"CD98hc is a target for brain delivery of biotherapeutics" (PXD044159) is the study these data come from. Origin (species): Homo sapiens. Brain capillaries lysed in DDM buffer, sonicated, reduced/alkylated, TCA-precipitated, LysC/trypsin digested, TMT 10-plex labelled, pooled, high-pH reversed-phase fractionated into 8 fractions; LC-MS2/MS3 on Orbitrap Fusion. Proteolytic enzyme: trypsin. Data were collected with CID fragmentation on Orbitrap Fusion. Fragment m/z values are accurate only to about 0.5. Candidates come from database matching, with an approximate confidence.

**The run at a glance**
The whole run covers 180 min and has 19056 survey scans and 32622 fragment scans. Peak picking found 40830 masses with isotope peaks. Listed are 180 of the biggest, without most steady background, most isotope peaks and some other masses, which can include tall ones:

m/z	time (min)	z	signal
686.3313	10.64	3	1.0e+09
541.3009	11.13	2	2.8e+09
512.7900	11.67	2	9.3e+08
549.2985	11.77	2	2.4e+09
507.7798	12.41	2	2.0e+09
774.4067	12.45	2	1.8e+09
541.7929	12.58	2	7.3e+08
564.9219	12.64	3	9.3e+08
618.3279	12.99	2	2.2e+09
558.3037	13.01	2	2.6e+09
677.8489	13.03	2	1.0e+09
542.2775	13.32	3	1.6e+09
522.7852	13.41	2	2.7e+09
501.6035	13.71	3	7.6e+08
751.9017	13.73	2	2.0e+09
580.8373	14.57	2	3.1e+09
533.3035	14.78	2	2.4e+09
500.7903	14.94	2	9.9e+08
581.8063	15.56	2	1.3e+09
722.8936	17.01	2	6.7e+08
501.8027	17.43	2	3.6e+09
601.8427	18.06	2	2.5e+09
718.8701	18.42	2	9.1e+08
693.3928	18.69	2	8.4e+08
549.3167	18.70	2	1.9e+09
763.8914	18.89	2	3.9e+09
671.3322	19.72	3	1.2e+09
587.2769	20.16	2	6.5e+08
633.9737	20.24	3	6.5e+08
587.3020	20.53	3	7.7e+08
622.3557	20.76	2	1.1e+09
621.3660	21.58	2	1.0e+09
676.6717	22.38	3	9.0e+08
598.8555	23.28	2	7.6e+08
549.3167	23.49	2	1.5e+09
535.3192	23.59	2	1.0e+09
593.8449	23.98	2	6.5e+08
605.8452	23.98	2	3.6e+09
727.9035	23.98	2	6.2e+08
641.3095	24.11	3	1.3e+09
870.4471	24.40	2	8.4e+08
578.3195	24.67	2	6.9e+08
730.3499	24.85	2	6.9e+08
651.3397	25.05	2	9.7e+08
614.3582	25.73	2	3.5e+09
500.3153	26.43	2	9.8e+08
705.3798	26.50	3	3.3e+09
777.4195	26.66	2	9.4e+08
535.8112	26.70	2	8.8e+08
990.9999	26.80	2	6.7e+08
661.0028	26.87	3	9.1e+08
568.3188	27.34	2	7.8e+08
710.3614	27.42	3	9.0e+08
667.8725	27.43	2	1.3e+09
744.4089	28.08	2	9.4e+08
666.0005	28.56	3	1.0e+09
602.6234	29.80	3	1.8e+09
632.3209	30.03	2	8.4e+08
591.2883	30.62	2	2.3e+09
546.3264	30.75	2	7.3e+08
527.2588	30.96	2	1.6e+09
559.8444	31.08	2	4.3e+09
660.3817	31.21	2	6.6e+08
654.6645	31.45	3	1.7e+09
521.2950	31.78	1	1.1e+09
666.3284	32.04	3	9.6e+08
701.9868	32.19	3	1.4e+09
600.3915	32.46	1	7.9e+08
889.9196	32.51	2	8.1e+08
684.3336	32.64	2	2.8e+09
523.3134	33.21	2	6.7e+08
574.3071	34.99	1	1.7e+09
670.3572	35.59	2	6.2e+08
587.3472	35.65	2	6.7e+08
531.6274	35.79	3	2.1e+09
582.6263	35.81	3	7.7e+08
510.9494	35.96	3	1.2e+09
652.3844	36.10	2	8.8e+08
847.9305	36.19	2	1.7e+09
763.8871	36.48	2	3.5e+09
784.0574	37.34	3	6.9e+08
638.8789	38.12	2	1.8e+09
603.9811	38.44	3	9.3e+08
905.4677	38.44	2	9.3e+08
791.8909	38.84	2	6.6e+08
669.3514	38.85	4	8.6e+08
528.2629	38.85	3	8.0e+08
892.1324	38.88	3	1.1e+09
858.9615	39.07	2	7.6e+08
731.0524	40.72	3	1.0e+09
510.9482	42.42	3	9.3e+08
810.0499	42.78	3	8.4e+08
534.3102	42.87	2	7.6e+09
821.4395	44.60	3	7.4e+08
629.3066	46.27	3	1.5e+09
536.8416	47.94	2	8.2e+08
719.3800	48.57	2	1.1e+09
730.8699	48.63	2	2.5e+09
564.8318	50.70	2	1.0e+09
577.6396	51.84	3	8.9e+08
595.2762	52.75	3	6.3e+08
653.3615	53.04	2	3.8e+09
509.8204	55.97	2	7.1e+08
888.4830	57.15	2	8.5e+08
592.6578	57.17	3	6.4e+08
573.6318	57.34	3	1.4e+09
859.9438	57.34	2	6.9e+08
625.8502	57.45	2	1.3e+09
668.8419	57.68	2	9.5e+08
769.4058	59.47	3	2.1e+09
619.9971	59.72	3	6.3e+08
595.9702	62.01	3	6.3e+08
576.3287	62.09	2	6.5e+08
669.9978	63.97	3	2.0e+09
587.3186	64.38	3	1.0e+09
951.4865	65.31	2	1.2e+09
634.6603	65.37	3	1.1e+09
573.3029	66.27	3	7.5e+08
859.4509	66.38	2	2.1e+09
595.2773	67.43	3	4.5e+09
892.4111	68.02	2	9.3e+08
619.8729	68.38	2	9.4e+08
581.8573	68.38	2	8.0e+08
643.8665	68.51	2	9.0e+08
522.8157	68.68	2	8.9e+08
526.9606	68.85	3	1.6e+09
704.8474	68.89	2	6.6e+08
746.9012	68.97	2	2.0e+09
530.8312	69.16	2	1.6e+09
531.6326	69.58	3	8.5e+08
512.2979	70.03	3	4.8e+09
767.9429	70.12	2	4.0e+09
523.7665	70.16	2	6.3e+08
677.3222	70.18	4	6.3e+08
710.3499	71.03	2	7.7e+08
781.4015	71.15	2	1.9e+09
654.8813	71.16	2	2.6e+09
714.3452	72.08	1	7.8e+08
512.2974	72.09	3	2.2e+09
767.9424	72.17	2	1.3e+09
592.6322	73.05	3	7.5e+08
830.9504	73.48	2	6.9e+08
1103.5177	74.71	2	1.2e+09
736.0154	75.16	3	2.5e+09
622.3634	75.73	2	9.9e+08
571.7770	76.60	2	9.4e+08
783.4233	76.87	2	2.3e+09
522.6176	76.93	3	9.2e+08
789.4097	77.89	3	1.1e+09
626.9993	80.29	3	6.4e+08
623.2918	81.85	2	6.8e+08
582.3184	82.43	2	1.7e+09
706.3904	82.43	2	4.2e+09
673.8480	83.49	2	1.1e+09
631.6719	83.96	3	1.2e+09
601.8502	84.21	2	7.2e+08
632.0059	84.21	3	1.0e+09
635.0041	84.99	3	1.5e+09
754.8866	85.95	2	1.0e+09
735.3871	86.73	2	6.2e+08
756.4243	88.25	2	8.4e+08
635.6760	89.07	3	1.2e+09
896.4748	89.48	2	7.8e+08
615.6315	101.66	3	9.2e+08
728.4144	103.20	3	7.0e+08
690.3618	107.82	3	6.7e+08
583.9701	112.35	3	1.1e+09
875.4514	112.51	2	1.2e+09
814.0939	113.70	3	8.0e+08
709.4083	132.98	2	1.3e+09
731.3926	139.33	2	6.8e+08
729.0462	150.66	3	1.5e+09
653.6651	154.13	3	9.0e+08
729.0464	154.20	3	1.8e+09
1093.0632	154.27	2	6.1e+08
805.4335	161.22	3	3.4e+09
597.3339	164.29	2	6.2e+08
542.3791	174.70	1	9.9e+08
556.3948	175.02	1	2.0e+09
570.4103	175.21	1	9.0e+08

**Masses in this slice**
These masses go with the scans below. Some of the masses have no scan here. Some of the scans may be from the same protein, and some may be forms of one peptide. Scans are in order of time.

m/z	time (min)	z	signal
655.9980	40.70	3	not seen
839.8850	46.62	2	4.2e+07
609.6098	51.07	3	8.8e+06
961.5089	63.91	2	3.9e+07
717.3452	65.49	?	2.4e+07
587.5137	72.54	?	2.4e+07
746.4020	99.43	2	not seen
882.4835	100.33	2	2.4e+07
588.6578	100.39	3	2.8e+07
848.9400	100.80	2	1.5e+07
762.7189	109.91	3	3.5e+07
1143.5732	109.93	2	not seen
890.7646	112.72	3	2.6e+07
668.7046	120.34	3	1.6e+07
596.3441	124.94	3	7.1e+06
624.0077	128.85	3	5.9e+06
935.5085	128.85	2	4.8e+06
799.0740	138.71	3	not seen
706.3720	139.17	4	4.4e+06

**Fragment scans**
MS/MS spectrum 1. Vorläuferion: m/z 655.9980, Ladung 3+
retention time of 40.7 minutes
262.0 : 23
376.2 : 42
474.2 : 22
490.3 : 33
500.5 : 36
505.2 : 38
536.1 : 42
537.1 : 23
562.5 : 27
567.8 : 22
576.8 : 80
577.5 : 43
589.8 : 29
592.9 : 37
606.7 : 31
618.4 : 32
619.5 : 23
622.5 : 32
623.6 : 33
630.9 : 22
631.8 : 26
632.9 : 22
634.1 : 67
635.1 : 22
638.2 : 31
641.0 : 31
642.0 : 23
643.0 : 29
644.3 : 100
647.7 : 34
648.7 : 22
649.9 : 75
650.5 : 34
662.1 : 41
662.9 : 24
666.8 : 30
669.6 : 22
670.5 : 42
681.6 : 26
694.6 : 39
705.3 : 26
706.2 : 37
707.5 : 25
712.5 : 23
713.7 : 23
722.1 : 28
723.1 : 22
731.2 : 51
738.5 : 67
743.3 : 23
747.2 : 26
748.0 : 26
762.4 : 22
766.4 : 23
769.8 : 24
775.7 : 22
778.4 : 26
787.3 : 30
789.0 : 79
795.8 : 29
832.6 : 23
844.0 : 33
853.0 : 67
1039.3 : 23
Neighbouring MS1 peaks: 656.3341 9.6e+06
Peak assignments: 262.0 (b2+), 376.2 (y1+), 474.2 (b4-NH3+), 500.5 (y7++), 505.2 (y2+), 536.1 (y8++), 592.9 (y9++), 631.8 (b11++), 634.1 (y3+), 635.1 (y3+ iso1), 666.8 (b12++), 705.3 (y4+), 731.2 (b13++), 738.5 (y11++), 789.0 (y12++), 795.8 (b14++), 853.0 (y13++)
Match: FNQTYQLAHGTAEEK(+229.16), probability 99%

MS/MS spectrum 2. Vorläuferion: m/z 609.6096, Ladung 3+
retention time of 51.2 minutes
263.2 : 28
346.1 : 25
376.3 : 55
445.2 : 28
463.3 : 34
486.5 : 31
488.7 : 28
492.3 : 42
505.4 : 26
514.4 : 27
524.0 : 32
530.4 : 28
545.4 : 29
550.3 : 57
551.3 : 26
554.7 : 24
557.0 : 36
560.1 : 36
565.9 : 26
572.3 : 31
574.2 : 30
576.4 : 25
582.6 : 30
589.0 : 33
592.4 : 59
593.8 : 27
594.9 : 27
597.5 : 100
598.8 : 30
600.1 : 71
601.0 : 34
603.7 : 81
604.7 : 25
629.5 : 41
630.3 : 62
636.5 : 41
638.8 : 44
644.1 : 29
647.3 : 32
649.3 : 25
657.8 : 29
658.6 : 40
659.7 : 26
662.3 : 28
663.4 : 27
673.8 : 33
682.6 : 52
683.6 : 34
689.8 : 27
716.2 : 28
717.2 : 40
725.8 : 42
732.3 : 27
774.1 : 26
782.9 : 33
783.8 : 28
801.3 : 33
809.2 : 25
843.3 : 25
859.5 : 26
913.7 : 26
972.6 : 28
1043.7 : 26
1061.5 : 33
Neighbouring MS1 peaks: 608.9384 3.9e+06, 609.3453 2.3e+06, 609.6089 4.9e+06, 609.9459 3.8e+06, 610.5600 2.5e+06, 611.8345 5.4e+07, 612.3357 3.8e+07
Peak assignments: 263.2 (b2+), 376.3 (y1+), 445.2 (b4-H2O+), 463.3 (b4+), 530.4 (y7++ or b10-H2O++), 550.3 (b5+), 551.3 (b5+ iso1), 662.3 (b12++), 682.6 (y10++), 782.9 (y12++)
Match: DFTVSAM(+15.99)HGDMDQK(+229.16), probability 85%; else DFTVSAMHGDM(+15.99)DQK(+229.16), probability 10%
Same sequence; the site is what is uncertain.

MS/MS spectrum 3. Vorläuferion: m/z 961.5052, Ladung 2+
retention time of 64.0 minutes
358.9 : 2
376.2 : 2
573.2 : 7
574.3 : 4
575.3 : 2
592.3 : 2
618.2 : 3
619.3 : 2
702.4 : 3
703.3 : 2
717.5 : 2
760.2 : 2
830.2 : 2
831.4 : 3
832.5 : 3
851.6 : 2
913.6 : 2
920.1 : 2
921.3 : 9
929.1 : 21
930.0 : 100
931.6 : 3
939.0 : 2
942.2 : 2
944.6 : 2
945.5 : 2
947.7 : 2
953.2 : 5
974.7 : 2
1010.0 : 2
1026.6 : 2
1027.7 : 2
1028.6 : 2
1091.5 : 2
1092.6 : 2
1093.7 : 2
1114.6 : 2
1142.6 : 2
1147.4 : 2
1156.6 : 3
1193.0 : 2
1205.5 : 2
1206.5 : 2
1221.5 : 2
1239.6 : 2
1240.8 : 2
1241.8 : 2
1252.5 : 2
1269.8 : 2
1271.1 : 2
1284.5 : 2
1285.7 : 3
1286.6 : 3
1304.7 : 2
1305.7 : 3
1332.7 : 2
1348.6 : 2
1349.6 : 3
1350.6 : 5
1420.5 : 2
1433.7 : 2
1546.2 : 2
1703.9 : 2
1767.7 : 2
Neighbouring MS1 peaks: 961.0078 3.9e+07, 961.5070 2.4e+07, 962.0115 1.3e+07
Peak assignments: 376.2 (y1+), 573.2 (b3+), 618.2 (y3+), 702.4 (b4+), 717.5 (y4+), 945.5 (y6+), 1349.6 (y9+)
Match: (+229.16)-EVDEQM(+15.99)LN(+0.98)VQNK(+229.16), probability 55%; else (+229.16)-EVDEQM(+15.99)LNVQNK(+229.16) via the M+1 peak, probability 5%

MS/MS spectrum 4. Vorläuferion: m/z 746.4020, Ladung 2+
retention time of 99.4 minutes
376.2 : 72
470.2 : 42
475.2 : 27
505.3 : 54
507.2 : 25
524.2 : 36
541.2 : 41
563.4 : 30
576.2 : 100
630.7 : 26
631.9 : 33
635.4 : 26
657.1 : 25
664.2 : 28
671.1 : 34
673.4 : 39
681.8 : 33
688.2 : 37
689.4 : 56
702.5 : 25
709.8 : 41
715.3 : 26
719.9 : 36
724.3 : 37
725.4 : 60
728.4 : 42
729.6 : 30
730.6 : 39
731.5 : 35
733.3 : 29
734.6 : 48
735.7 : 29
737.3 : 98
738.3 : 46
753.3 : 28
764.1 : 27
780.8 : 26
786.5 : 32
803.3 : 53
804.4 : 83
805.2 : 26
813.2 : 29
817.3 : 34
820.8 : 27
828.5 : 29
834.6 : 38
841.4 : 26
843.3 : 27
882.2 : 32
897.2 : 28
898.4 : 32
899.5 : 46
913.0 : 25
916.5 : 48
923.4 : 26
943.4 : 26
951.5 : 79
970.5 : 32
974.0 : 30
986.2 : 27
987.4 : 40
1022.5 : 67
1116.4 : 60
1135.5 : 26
Peak assignments: 376.2 (y1+), 470.2 (b4+), 505.3 (y2+), 541.2 (b5+), 576.2 (y3+), 688.2 (b6+), 689.4 (y4+), 737.3 (prec-H2O++), 803.3 (b7+), 804.4 (y5+), 805.2 (y5+ iso1), 898.4 (b8-H2O+), 951.5 (y6+), 987.4 (b9+), 1022.5 (y7+), 1116.4 (b10+), 1135.5 (y8+)
Match: NNQLAFDIAEK(+229.16), probability 99%

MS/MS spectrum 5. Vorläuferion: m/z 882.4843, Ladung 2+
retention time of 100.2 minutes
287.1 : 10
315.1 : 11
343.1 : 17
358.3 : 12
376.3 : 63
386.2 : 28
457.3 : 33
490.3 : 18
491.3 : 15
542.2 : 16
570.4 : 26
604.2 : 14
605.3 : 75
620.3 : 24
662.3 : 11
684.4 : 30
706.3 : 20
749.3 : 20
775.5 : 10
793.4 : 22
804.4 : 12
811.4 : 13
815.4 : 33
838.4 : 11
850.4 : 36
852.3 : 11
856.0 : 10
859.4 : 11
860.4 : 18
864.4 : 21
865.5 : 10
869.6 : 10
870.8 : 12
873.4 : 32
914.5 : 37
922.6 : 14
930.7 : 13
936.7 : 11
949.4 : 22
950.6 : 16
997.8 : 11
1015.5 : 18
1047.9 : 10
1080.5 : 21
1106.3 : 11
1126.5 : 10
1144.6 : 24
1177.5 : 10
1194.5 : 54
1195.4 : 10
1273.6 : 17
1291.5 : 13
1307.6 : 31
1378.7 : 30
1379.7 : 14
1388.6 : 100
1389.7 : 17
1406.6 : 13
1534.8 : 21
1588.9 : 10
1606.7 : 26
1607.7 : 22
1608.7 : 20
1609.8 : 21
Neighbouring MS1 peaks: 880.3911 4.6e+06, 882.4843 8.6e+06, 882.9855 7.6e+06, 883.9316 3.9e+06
Peak assignments: 287.1 (b1+), 358.3 (a2+ or y1-H2O+), 376.3 (y1+), 386.2 (b2+), 457.3 (b3+), 491.3 (y2+), 570.4 (b4+), 620.3 (y3+), 684.4 (b5+), 749.3 (y4+), 815.4 (b6+), 850.4 (y5+), 873.4 (prec-H2O++), 914.5 (b7+), 949.4 (y6+), 950.6 (y6+ iso1), 1015.5 (b8+), 1080.5 (y7+), 1126.5 (b9-H2O+), 1144.6 (b9+), 1177.5 (y8-NH3+), 1194.5 (y8+), 1195.4 (y8+ iso1), 1273.6 (b10+), 1307.6 (y9+), 1378.7 (y10+), 1379.7 (y10+ iso1), 1388.6 (b11+), 1389.7 (b11+ iso1)
Match: (+229.16)-GVAINMVTEEDK(+229.16), probability 99%

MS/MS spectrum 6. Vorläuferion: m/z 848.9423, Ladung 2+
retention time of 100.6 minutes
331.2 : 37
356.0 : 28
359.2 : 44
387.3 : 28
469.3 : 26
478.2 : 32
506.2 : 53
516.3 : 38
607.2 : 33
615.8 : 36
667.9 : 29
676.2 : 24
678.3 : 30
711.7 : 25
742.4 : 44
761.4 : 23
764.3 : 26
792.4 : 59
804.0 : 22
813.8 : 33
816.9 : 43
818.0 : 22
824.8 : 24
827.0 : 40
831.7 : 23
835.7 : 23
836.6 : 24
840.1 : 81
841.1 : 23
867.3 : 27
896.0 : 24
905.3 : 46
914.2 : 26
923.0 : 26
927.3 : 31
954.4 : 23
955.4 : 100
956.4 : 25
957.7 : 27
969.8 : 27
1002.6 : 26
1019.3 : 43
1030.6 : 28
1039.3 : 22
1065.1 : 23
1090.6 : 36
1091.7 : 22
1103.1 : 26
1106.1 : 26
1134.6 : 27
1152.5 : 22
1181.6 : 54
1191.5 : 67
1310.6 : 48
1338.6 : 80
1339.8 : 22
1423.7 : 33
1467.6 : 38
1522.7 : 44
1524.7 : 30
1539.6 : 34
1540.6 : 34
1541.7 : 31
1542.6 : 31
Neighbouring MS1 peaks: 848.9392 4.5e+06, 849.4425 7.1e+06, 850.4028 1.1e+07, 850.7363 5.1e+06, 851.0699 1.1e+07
Peak assignments: 331.2 (a1+), 359.2 (b1+), 387.3 (y3+), 478.2 (a2+), 506.2 (b2+), 516.3 (y4+), 607.2 (b3+), 678.3 (b4+), 742.4 (y6+), 764.3 (a5+), 792.4 (b5+), 840.1 (prec-H2O++), 905.3 (y7+), 955.4 (b6+), 956.4 (b6+ iso1), 1019.3 (y8+), 1090.6 (y9+), 1091.7 (y9+ iso1), 1181.6 (b8+), 1191.5 (y10+), 1310.6 (b9+), 1338.6 (y11+), 1339.8 (y11+ iso1), 1423.7 (b10+), 1522.7 (b11+)
Match: (+229.16)-EFTANYPEEIVR, probability 99%

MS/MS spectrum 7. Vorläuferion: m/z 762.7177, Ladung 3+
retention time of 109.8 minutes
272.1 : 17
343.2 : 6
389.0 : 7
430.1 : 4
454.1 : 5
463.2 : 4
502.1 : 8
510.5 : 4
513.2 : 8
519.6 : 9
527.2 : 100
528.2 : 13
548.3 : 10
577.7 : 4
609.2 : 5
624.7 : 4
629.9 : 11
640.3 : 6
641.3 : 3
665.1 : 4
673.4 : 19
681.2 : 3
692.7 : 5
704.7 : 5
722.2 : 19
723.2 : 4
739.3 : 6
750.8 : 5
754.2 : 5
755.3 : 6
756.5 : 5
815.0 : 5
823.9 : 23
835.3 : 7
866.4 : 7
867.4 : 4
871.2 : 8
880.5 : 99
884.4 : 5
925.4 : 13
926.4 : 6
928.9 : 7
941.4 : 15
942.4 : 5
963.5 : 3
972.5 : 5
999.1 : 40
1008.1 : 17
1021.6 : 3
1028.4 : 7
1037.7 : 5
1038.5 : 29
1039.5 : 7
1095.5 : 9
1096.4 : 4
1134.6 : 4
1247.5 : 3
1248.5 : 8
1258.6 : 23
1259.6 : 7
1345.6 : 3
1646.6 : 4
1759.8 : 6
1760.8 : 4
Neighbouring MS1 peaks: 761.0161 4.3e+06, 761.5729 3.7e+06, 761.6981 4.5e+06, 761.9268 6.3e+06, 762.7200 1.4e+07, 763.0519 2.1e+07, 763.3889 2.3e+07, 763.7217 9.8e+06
Peak assignments: 272.1 (y2+), 343.2 (y3+), 430.1 (y4+), 513.2 (b3+), 519.6 (b8++), 527.2 (y5+), 528.2 (y5+ iso1), 548.3 (b9++), 624.7 (y12++), 629.9 (b10++), 640.3 (y6+), 641.3 (y6+ iso1), 673.4 (b11++), 681.2 (y13++), 739.3 (b5+), 755.3 (y7+), 815.0 (b14-H2O++), 823.9 (b14++), 866.4 (y8-H2O+), 880.5 (b15++), 884.4 (y8+), 925.4 (b7+), 926.4 (b7+ iso1), 928.9 (b16++), 941.4 (y9+), 942.4 (y9+ iso1), 963.5 (b17-H2O++), 972.5 (b17++), 999.1 (b18-H2O++), 1008.1 (b18++), 1028.4 (y10+), 1038.5 (b8+), 1039.5 (b8+ iso1), 1095.5 (b9+), 1096.4 (b9+ iso1), 1248.5 (y12+), 1258.6 (b10+), 1259.6 (b10+ iso1), 1345.6 (b11+), 1646.6 (b14+), 1759.8 (b15+), 1760.8 (b15+ iso1)
Match: (+229.16)-GPEPESVIGYSGEDLPSAPR, probability 99%

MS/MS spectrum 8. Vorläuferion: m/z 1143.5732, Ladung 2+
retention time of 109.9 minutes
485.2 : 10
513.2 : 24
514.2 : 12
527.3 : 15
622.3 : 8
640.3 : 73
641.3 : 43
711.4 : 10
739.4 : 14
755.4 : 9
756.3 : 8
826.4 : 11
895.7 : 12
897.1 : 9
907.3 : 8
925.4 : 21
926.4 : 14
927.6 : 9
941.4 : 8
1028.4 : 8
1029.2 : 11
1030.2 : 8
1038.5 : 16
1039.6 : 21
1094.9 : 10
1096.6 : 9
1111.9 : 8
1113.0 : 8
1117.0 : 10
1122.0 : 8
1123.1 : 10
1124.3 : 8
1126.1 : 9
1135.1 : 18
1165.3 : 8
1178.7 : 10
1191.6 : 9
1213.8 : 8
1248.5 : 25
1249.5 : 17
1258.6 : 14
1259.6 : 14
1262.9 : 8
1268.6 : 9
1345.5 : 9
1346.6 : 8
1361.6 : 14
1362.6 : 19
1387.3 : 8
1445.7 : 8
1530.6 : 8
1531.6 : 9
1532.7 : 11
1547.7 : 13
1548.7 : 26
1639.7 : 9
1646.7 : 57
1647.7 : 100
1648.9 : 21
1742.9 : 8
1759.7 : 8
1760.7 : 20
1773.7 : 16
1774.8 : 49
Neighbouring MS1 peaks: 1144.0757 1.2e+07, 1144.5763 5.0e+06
Same neutral mass as scan 7, in a different charge state and at about the same time. The peaks in common include scan 7's b14+, b15+, y5+, y6+, y7+, y9+, y10+ and y12+.
Peak assignments: 485.2 (a3+), 513.2 (b3+), 527.3 (y5+), 622.3 (y6-H2O+), 640.3 (y6+), 711.4 (a5+), 739.4 (b5+), 755.4 (y7+), 826.4 (b6+), 907.3 (b7-H2O+), 925.4 (b7+), 926.4 (b7+ iso1), 941.4 (y9+), 1028.4 (y10+), 1038.5 (b8+), 1191.6 (y11+), 1248.5 (y12+), 1249.5 (y12+ iso1), 1258.6 (b10+), 1259.6 (b10+ iso1), 1345.5 (b11+), 1346.6 (b11+ iso1), 1361.6 (y13+), 1530.6 (y15-NH3+), 1531.6 (b13+), 1532.7 (b13+ iso1), 1547.7 (y15+), 1646.7 (b14+), 1759.7 (b15+), 1773.7 (y17+)
Match: (+229.16)-GPEPESVIGYSGEDLPSAPR, probability 99%

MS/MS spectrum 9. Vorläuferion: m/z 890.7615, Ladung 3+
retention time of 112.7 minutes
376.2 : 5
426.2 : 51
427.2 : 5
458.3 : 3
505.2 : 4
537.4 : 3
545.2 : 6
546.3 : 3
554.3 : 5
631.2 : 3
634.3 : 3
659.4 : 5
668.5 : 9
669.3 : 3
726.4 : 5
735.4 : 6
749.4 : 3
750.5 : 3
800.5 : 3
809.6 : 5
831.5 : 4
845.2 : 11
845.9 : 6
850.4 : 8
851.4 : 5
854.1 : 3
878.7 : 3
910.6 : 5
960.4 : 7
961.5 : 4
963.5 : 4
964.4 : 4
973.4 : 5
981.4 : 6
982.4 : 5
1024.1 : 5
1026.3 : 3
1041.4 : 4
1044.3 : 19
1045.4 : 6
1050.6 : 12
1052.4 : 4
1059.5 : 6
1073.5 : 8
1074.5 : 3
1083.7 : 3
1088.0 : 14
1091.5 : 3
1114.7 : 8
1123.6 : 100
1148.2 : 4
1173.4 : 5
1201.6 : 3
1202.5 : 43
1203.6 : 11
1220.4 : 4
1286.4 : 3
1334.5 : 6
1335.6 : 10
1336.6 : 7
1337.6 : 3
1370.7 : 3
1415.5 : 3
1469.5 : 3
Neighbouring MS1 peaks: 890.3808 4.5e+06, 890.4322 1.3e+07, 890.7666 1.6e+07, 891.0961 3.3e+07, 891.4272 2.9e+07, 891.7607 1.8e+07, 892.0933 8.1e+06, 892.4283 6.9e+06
Peak assignments: 376.2 (y1+), 426.2 (y5++), 458.3 (b2+), 505.2 (y2+), 545.2 (b3+), 634.3 (y3+), 668.5 (y9++), 749.4 (y4+), 845.2 (b13++ or y12-H2O++), 850.4 (y5+), 851.4 (y5+ iso1), 854.1 (y12++), 963.5 (b7+), 981.4 (y6+), 982.4 (y6+ iso1), 1052.4 (y7+), 1073.5 (b8-H2O+), 1091.5 (b8+), 1202.5 (b9-NH3+), 1203.6 (b9-NH3+ iso1), 1334.5 (b10+), 1335.6 (y9+), 1336.6 (y9+ iso1)
Match: (+229.16)-VESPGTYQQDPWAMTDEEK(+229.16) via the M+1 peak, probability 50%; else (+229.16)-VESPGTYQQ(+0.98)DPWAMTDEEK(+229.16), probability 20%

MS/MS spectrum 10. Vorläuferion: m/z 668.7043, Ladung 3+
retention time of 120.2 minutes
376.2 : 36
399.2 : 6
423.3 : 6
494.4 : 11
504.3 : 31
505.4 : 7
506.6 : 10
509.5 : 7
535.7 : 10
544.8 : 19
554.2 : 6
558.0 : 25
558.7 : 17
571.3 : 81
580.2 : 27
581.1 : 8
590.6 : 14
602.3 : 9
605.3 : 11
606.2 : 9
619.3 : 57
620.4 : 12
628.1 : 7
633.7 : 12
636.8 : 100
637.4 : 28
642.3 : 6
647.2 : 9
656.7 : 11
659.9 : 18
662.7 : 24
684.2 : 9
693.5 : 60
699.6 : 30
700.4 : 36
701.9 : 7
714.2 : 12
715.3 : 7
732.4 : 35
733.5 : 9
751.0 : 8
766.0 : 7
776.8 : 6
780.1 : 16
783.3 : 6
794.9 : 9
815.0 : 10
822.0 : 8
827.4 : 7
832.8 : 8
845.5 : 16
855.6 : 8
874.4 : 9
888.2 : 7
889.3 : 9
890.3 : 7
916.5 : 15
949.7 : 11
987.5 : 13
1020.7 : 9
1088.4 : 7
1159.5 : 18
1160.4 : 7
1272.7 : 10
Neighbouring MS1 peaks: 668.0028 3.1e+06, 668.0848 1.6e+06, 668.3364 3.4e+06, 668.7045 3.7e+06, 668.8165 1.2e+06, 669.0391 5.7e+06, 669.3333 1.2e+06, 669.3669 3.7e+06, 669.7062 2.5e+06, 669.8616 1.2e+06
Peak assignments: 376.2 (y1+), 423.3 (y5++), 494.4 (b8++), 504.3 (y2+), 505.4 (y2+ iso1), 509.5 (y7++), 535.7 (b9-H2O++), 544.8 (b9++), 571.3 (b10-H2O++), 580.2 (b10++), 602.3 (y3-NH3+), 619.3 (y3+), 620.4 (y3+ iso1), 636.8 (b11++), 662.7 (prec-H2O+++), 693.5 (b12++), 732.4 (y4+), 733.5 (y4+ iso1), 751.0 (b13++), 815.0 (b14++), 827.4 (y5-H2O+), 845.5 (y5+), 874.4 (b7+), 916.5 (y6+), 987.5 (b8+), 1088.4 (b9+), 1159.5 (b10+), 1160.4 (b10+ iso1), 1272.7 (b11+)
Match: (+229.16)-GTEGDGQITAILDQK(+229.16), probability 99%

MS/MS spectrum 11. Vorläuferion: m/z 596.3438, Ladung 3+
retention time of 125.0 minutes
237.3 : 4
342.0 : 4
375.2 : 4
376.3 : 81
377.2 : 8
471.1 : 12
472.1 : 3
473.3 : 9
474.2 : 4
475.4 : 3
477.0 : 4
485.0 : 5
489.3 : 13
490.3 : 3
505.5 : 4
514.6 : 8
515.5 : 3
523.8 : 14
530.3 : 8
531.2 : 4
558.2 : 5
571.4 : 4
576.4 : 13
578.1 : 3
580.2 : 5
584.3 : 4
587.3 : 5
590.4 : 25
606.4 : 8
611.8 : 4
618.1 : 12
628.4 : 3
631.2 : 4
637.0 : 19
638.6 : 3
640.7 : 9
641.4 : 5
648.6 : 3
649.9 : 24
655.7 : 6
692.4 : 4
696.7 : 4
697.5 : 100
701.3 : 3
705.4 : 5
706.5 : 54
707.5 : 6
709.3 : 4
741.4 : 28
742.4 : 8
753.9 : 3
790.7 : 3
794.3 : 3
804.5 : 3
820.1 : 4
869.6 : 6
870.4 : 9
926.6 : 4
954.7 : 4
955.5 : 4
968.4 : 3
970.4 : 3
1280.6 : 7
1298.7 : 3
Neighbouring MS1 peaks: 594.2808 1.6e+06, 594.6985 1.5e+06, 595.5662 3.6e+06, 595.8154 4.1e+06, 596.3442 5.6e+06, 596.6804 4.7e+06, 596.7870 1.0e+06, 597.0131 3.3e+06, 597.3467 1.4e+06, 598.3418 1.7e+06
Peak assignments: 376.3 (y1+), 377.2 (y1+ iso1), 489.3 (y2+), 490.3 (y2+ iso1), 523.8 (y7++), 576.4 (y3+), 580.2 (y8++), 590.4 (prec-H2O+++), 606.4 (b9++), 628.4 (b4+), 640.7 (b10-H2O++), 649.9 (b10++), 697.5 (b11-H2O++), 705.4 (y4+), 706.5 (b11++), 741.4 (b5+), 742.4 (b5+ iso1), 1280.6 (b10-H2O+), 1298.7 (b10+)
Match: (+229.16)-EVLGLPDEESIK(+229.16), probability 99%

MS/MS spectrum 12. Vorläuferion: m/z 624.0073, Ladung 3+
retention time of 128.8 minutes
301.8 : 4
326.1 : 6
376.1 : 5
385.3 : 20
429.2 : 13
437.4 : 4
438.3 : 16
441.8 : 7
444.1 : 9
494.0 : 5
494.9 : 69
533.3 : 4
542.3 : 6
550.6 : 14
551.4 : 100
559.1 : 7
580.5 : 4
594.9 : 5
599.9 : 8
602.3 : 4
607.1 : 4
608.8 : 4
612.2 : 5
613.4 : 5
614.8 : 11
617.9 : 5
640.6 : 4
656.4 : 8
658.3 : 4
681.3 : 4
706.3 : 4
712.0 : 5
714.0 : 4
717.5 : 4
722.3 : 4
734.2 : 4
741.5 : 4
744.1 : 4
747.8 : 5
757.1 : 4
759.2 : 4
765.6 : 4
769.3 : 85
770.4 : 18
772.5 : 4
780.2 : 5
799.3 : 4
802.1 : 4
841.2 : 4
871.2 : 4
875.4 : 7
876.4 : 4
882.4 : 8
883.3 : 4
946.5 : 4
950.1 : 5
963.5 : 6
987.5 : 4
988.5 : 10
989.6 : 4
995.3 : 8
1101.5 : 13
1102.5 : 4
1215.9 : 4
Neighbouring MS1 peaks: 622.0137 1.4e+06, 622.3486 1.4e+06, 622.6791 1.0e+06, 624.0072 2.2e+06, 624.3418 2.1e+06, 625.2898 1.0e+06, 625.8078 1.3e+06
Peak assignments: 385.3 (y7++), 438.3 (b7++), 441.8 (y8++), 444.1 (y4+), 494.9 (b8++), 551.4 (b9++), 559.1 (y5+), 599.9 (b10++), 602.3 (b4+), 656.4 (b11++), 769.3 (y7+), 770.4 (y7+ iso1), 875.4 (b7+), 876.4 (b7+ iso1), 882.4 (y8+), 883.3 (y8+ iso1), 988.5 (b8+), 989.6 (b8+ iso1), 1101.5 (b9+), 1102.5 (b9+ iso1)
Match: (+229.16)-EAATSSVLLPLDPGDR, probability 90%

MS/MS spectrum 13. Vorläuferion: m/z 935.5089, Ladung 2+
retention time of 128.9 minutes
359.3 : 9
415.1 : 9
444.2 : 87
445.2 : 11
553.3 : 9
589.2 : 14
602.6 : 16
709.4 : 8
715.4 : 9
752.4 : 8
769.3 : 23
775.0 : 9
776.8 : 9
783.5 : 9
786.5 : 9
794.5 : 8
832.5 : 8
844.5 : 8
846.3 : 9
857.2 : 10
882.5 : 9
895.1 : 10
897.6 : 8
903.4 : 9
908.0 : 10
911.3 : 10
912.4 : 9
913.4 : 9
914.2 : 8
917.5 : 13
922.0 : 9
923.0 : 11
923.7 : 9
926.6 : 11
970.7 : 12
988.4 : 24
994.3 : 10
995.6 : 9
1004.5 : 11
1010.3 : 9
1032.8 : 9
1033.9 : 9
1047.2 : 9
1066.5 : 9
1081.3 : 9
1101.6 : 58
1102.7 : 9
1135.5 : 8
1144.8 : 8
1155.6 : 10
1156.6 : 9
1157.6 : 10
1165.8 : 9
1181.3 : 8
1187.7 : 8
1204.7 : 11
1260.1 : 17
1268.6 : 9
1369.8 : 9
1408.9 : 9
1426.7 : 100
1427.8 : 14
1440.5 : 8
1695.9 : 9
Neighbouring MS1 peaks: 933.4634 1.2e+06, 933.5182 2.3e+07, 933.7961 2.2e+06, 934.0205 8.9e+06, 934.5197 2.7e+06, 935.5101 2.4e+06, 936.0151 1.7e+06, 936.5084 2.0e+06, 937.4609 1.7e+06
The same neutral mass as scan 12, in a different charge state and at about the same time. Recurring here: scan 12's b8+, b9+, y4+, y7+ and y8+.
Peak assignments: 444.2 (y4+), 445.2 (y4+ iso1), 769.3 (y7+), 882.5 (y8+), 926.6 (prec-H2O++), 988.4 (b8+), 995.6 (y9+), 1101.6 (b9+), 1102.7 (b9+ iso1), 1268.6 (y12+), 1369.8 (y13+), 1426.7 (b12+), 1427.8 (b12+ iso1), 1695.9 (b15+)
Match: (+229.16)-EAATSSVLLPLDPGDR, probability 99%

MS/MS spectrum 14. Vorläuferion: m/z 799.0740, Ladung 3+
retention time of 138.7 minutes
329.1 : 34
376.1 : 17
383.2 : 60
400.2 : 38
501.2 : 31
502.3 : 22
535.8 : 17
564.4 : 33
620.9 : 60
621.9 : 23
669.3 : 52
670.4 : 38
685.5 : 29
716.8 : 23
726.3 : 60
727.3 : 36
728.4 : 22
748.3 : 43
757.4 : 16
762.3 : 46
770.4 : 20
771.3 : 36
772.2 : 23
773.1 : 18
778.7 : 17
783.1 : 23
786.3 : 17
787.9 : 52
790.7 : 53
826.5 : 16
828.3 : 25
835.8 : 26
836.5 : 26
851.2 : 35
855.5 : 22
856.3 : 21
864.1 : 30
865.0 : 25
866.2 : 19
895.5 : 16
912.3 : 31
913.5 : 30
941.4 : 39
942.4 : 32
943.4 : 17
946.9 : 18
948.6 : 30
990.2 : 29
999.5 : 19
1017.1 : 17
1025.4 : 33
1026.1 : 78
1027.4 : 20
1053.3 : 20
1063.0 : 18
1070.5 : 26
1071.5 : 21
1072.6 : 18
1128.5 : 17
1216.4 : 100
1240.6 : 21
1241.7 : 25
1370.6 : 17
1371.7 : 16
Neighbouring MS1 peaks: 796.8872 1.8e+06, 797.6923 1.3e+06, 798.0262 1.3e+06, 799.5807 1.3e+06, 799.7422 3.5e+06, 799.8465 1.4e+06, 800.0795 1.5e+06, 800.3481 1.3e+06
Peak assignments: 329.1 (y3+), 383.2 (y4-NH3+), 400.2 (y4+), 501.2 (y5+), 669.3 (y7+), 685.5 (b11++), 726.3 (y8+), 727.3 (y8+ iso1), 757.4 (b5+), 771.3 (b13++), 826.5 (b14-H2O++), 828.3 (b6+), 864.1 (b15++), 912.3 (y10+ or b16++), 941.4 (b7+), 1070.5 (b8+), 1071.5 (b8+ iso1), 1240.6 (b10+)
Match: (+229.16)-GPELMAIEGLENGEGPATAGPR, probability 99%

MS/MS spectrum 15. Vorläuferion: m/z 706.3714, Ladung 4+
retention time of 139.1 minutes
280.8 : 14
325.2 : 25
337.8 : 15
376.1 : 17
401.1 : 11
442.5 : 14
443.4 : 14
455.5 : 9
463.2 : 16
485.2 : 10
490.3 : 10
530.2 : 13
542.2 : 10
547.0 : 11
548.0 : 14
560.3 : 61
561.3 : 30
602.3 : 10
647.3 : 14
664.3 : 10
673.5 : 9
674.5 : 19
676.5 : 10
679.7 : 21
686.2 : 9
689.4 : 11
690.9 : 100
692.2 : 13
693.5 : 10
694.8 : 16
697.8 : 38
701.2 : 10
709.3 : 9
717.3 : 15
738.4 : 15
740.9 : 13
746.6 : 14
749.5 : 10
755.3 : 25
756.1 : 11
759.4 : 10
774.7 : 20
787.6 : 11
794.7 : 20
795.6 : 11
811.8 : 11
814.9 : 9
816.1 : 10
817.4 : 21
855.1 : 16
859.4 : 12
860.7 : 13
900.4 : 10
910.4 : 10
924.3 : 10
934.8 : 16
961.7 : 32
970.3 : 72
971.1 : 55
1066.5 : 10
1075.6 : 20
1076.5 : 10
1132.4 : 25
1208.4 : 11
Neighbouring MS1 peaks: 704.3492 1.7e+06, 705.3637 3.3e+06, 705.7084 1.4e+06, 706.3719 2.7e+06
Peak assignments: 280.8 (y3++), 337.8 (y4++), 376.1 (y1+), 463.2 (y2+), 485.2 (b4+), 542.2 (y3-H2O+), 560.3 (y3+), 561.3 (y3+ iso1), 674.5 (y4+), 787.6 (y5+), 934.8 (b16++), 970.3 (b17++)
Match: DQLQTFSEEHPVLLTEAPLNPSK(+229.16), probability 99%

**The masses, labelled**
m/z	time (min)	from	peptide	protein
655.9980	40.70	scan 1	FNQTYQLAHGTAEEK(+229.16)	TTLL12
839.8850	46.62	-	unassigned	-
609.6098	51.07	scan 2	DFTVSAM(+15.99)HGDMDQK(+229.16) (site uncertain)	EIF4A1
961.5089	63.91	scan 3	(+229.16)-EVDEQM(+15.99)LN(+0.98)VQNK(+229.16) (uncertain)	TUBB4B (or a close relative), if the peptide is right
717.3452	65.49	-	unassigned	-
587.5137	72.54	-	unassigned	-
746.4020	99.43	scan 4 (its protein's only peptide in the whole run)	NNQLAFDIAEK(+229.16)	MICAL3 (rests on one peptide)
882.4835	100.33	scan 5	(+229.16)-GVAINMVTEEDK(+229.16)	EIF4A1
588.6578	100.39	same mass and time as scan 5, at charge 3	(+229.16)-GVAINMVTEEDK(+229.16)	EIF4A1
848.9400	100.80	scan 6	(+229.16)-EFTANYPEEIVR	ABCA8
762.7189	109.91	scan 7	(+229.16)-GPEPESVIGYSGEDLPSAPR	NFASC
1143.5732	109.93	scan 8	(+229.16)-GPEPESVIGYSGEDLPSAPR	NFASC
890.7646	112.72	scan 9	(+229.16)-VESPGTYQQDPWAMTDEEK(+229.16) via the M+1 peak (uncertain)	AIP, if the peptide is right
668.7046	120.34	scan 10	(+229.16)-GTEGDGQITAILDQK(+229.16)	RUFY3
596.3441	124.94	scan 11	(+229.16)-EVLGLPDEESIK(+229.16)	ABCA8
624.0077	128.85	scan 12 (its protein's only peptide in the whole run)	(+229.16)-EAATSSVLLPLDPGDR	CBLN3 (rests on one peptide)
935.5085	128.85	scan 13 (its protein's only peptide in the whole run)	(+229.16)-EAATSSVLLPLDPGDR	CBLN3 (rests on one peptide)
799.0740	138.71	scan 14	(+229.16)-GPELMAIEGLENGEGPATAGPR	CASKIN2
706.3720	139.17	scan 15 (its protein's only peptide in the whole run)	DQLQTFSEEHPVLLTEAPLNPSK(+229.16)	ACTR1B (rests on one peptide)

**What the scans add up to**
- Scans 2 and 5: 2 peptides of Eukaryotic initiation factor 4A-I (EIF4A1, P60842). These scans cover residues 296-309 and 370-381 of its 406 residues.
- Scans 6 and 11: 2 peptides of ABC-type organic anion transporter ABCA8 (ABCA8, O94911). These scans cover residues 103-126 of its 1621 residues.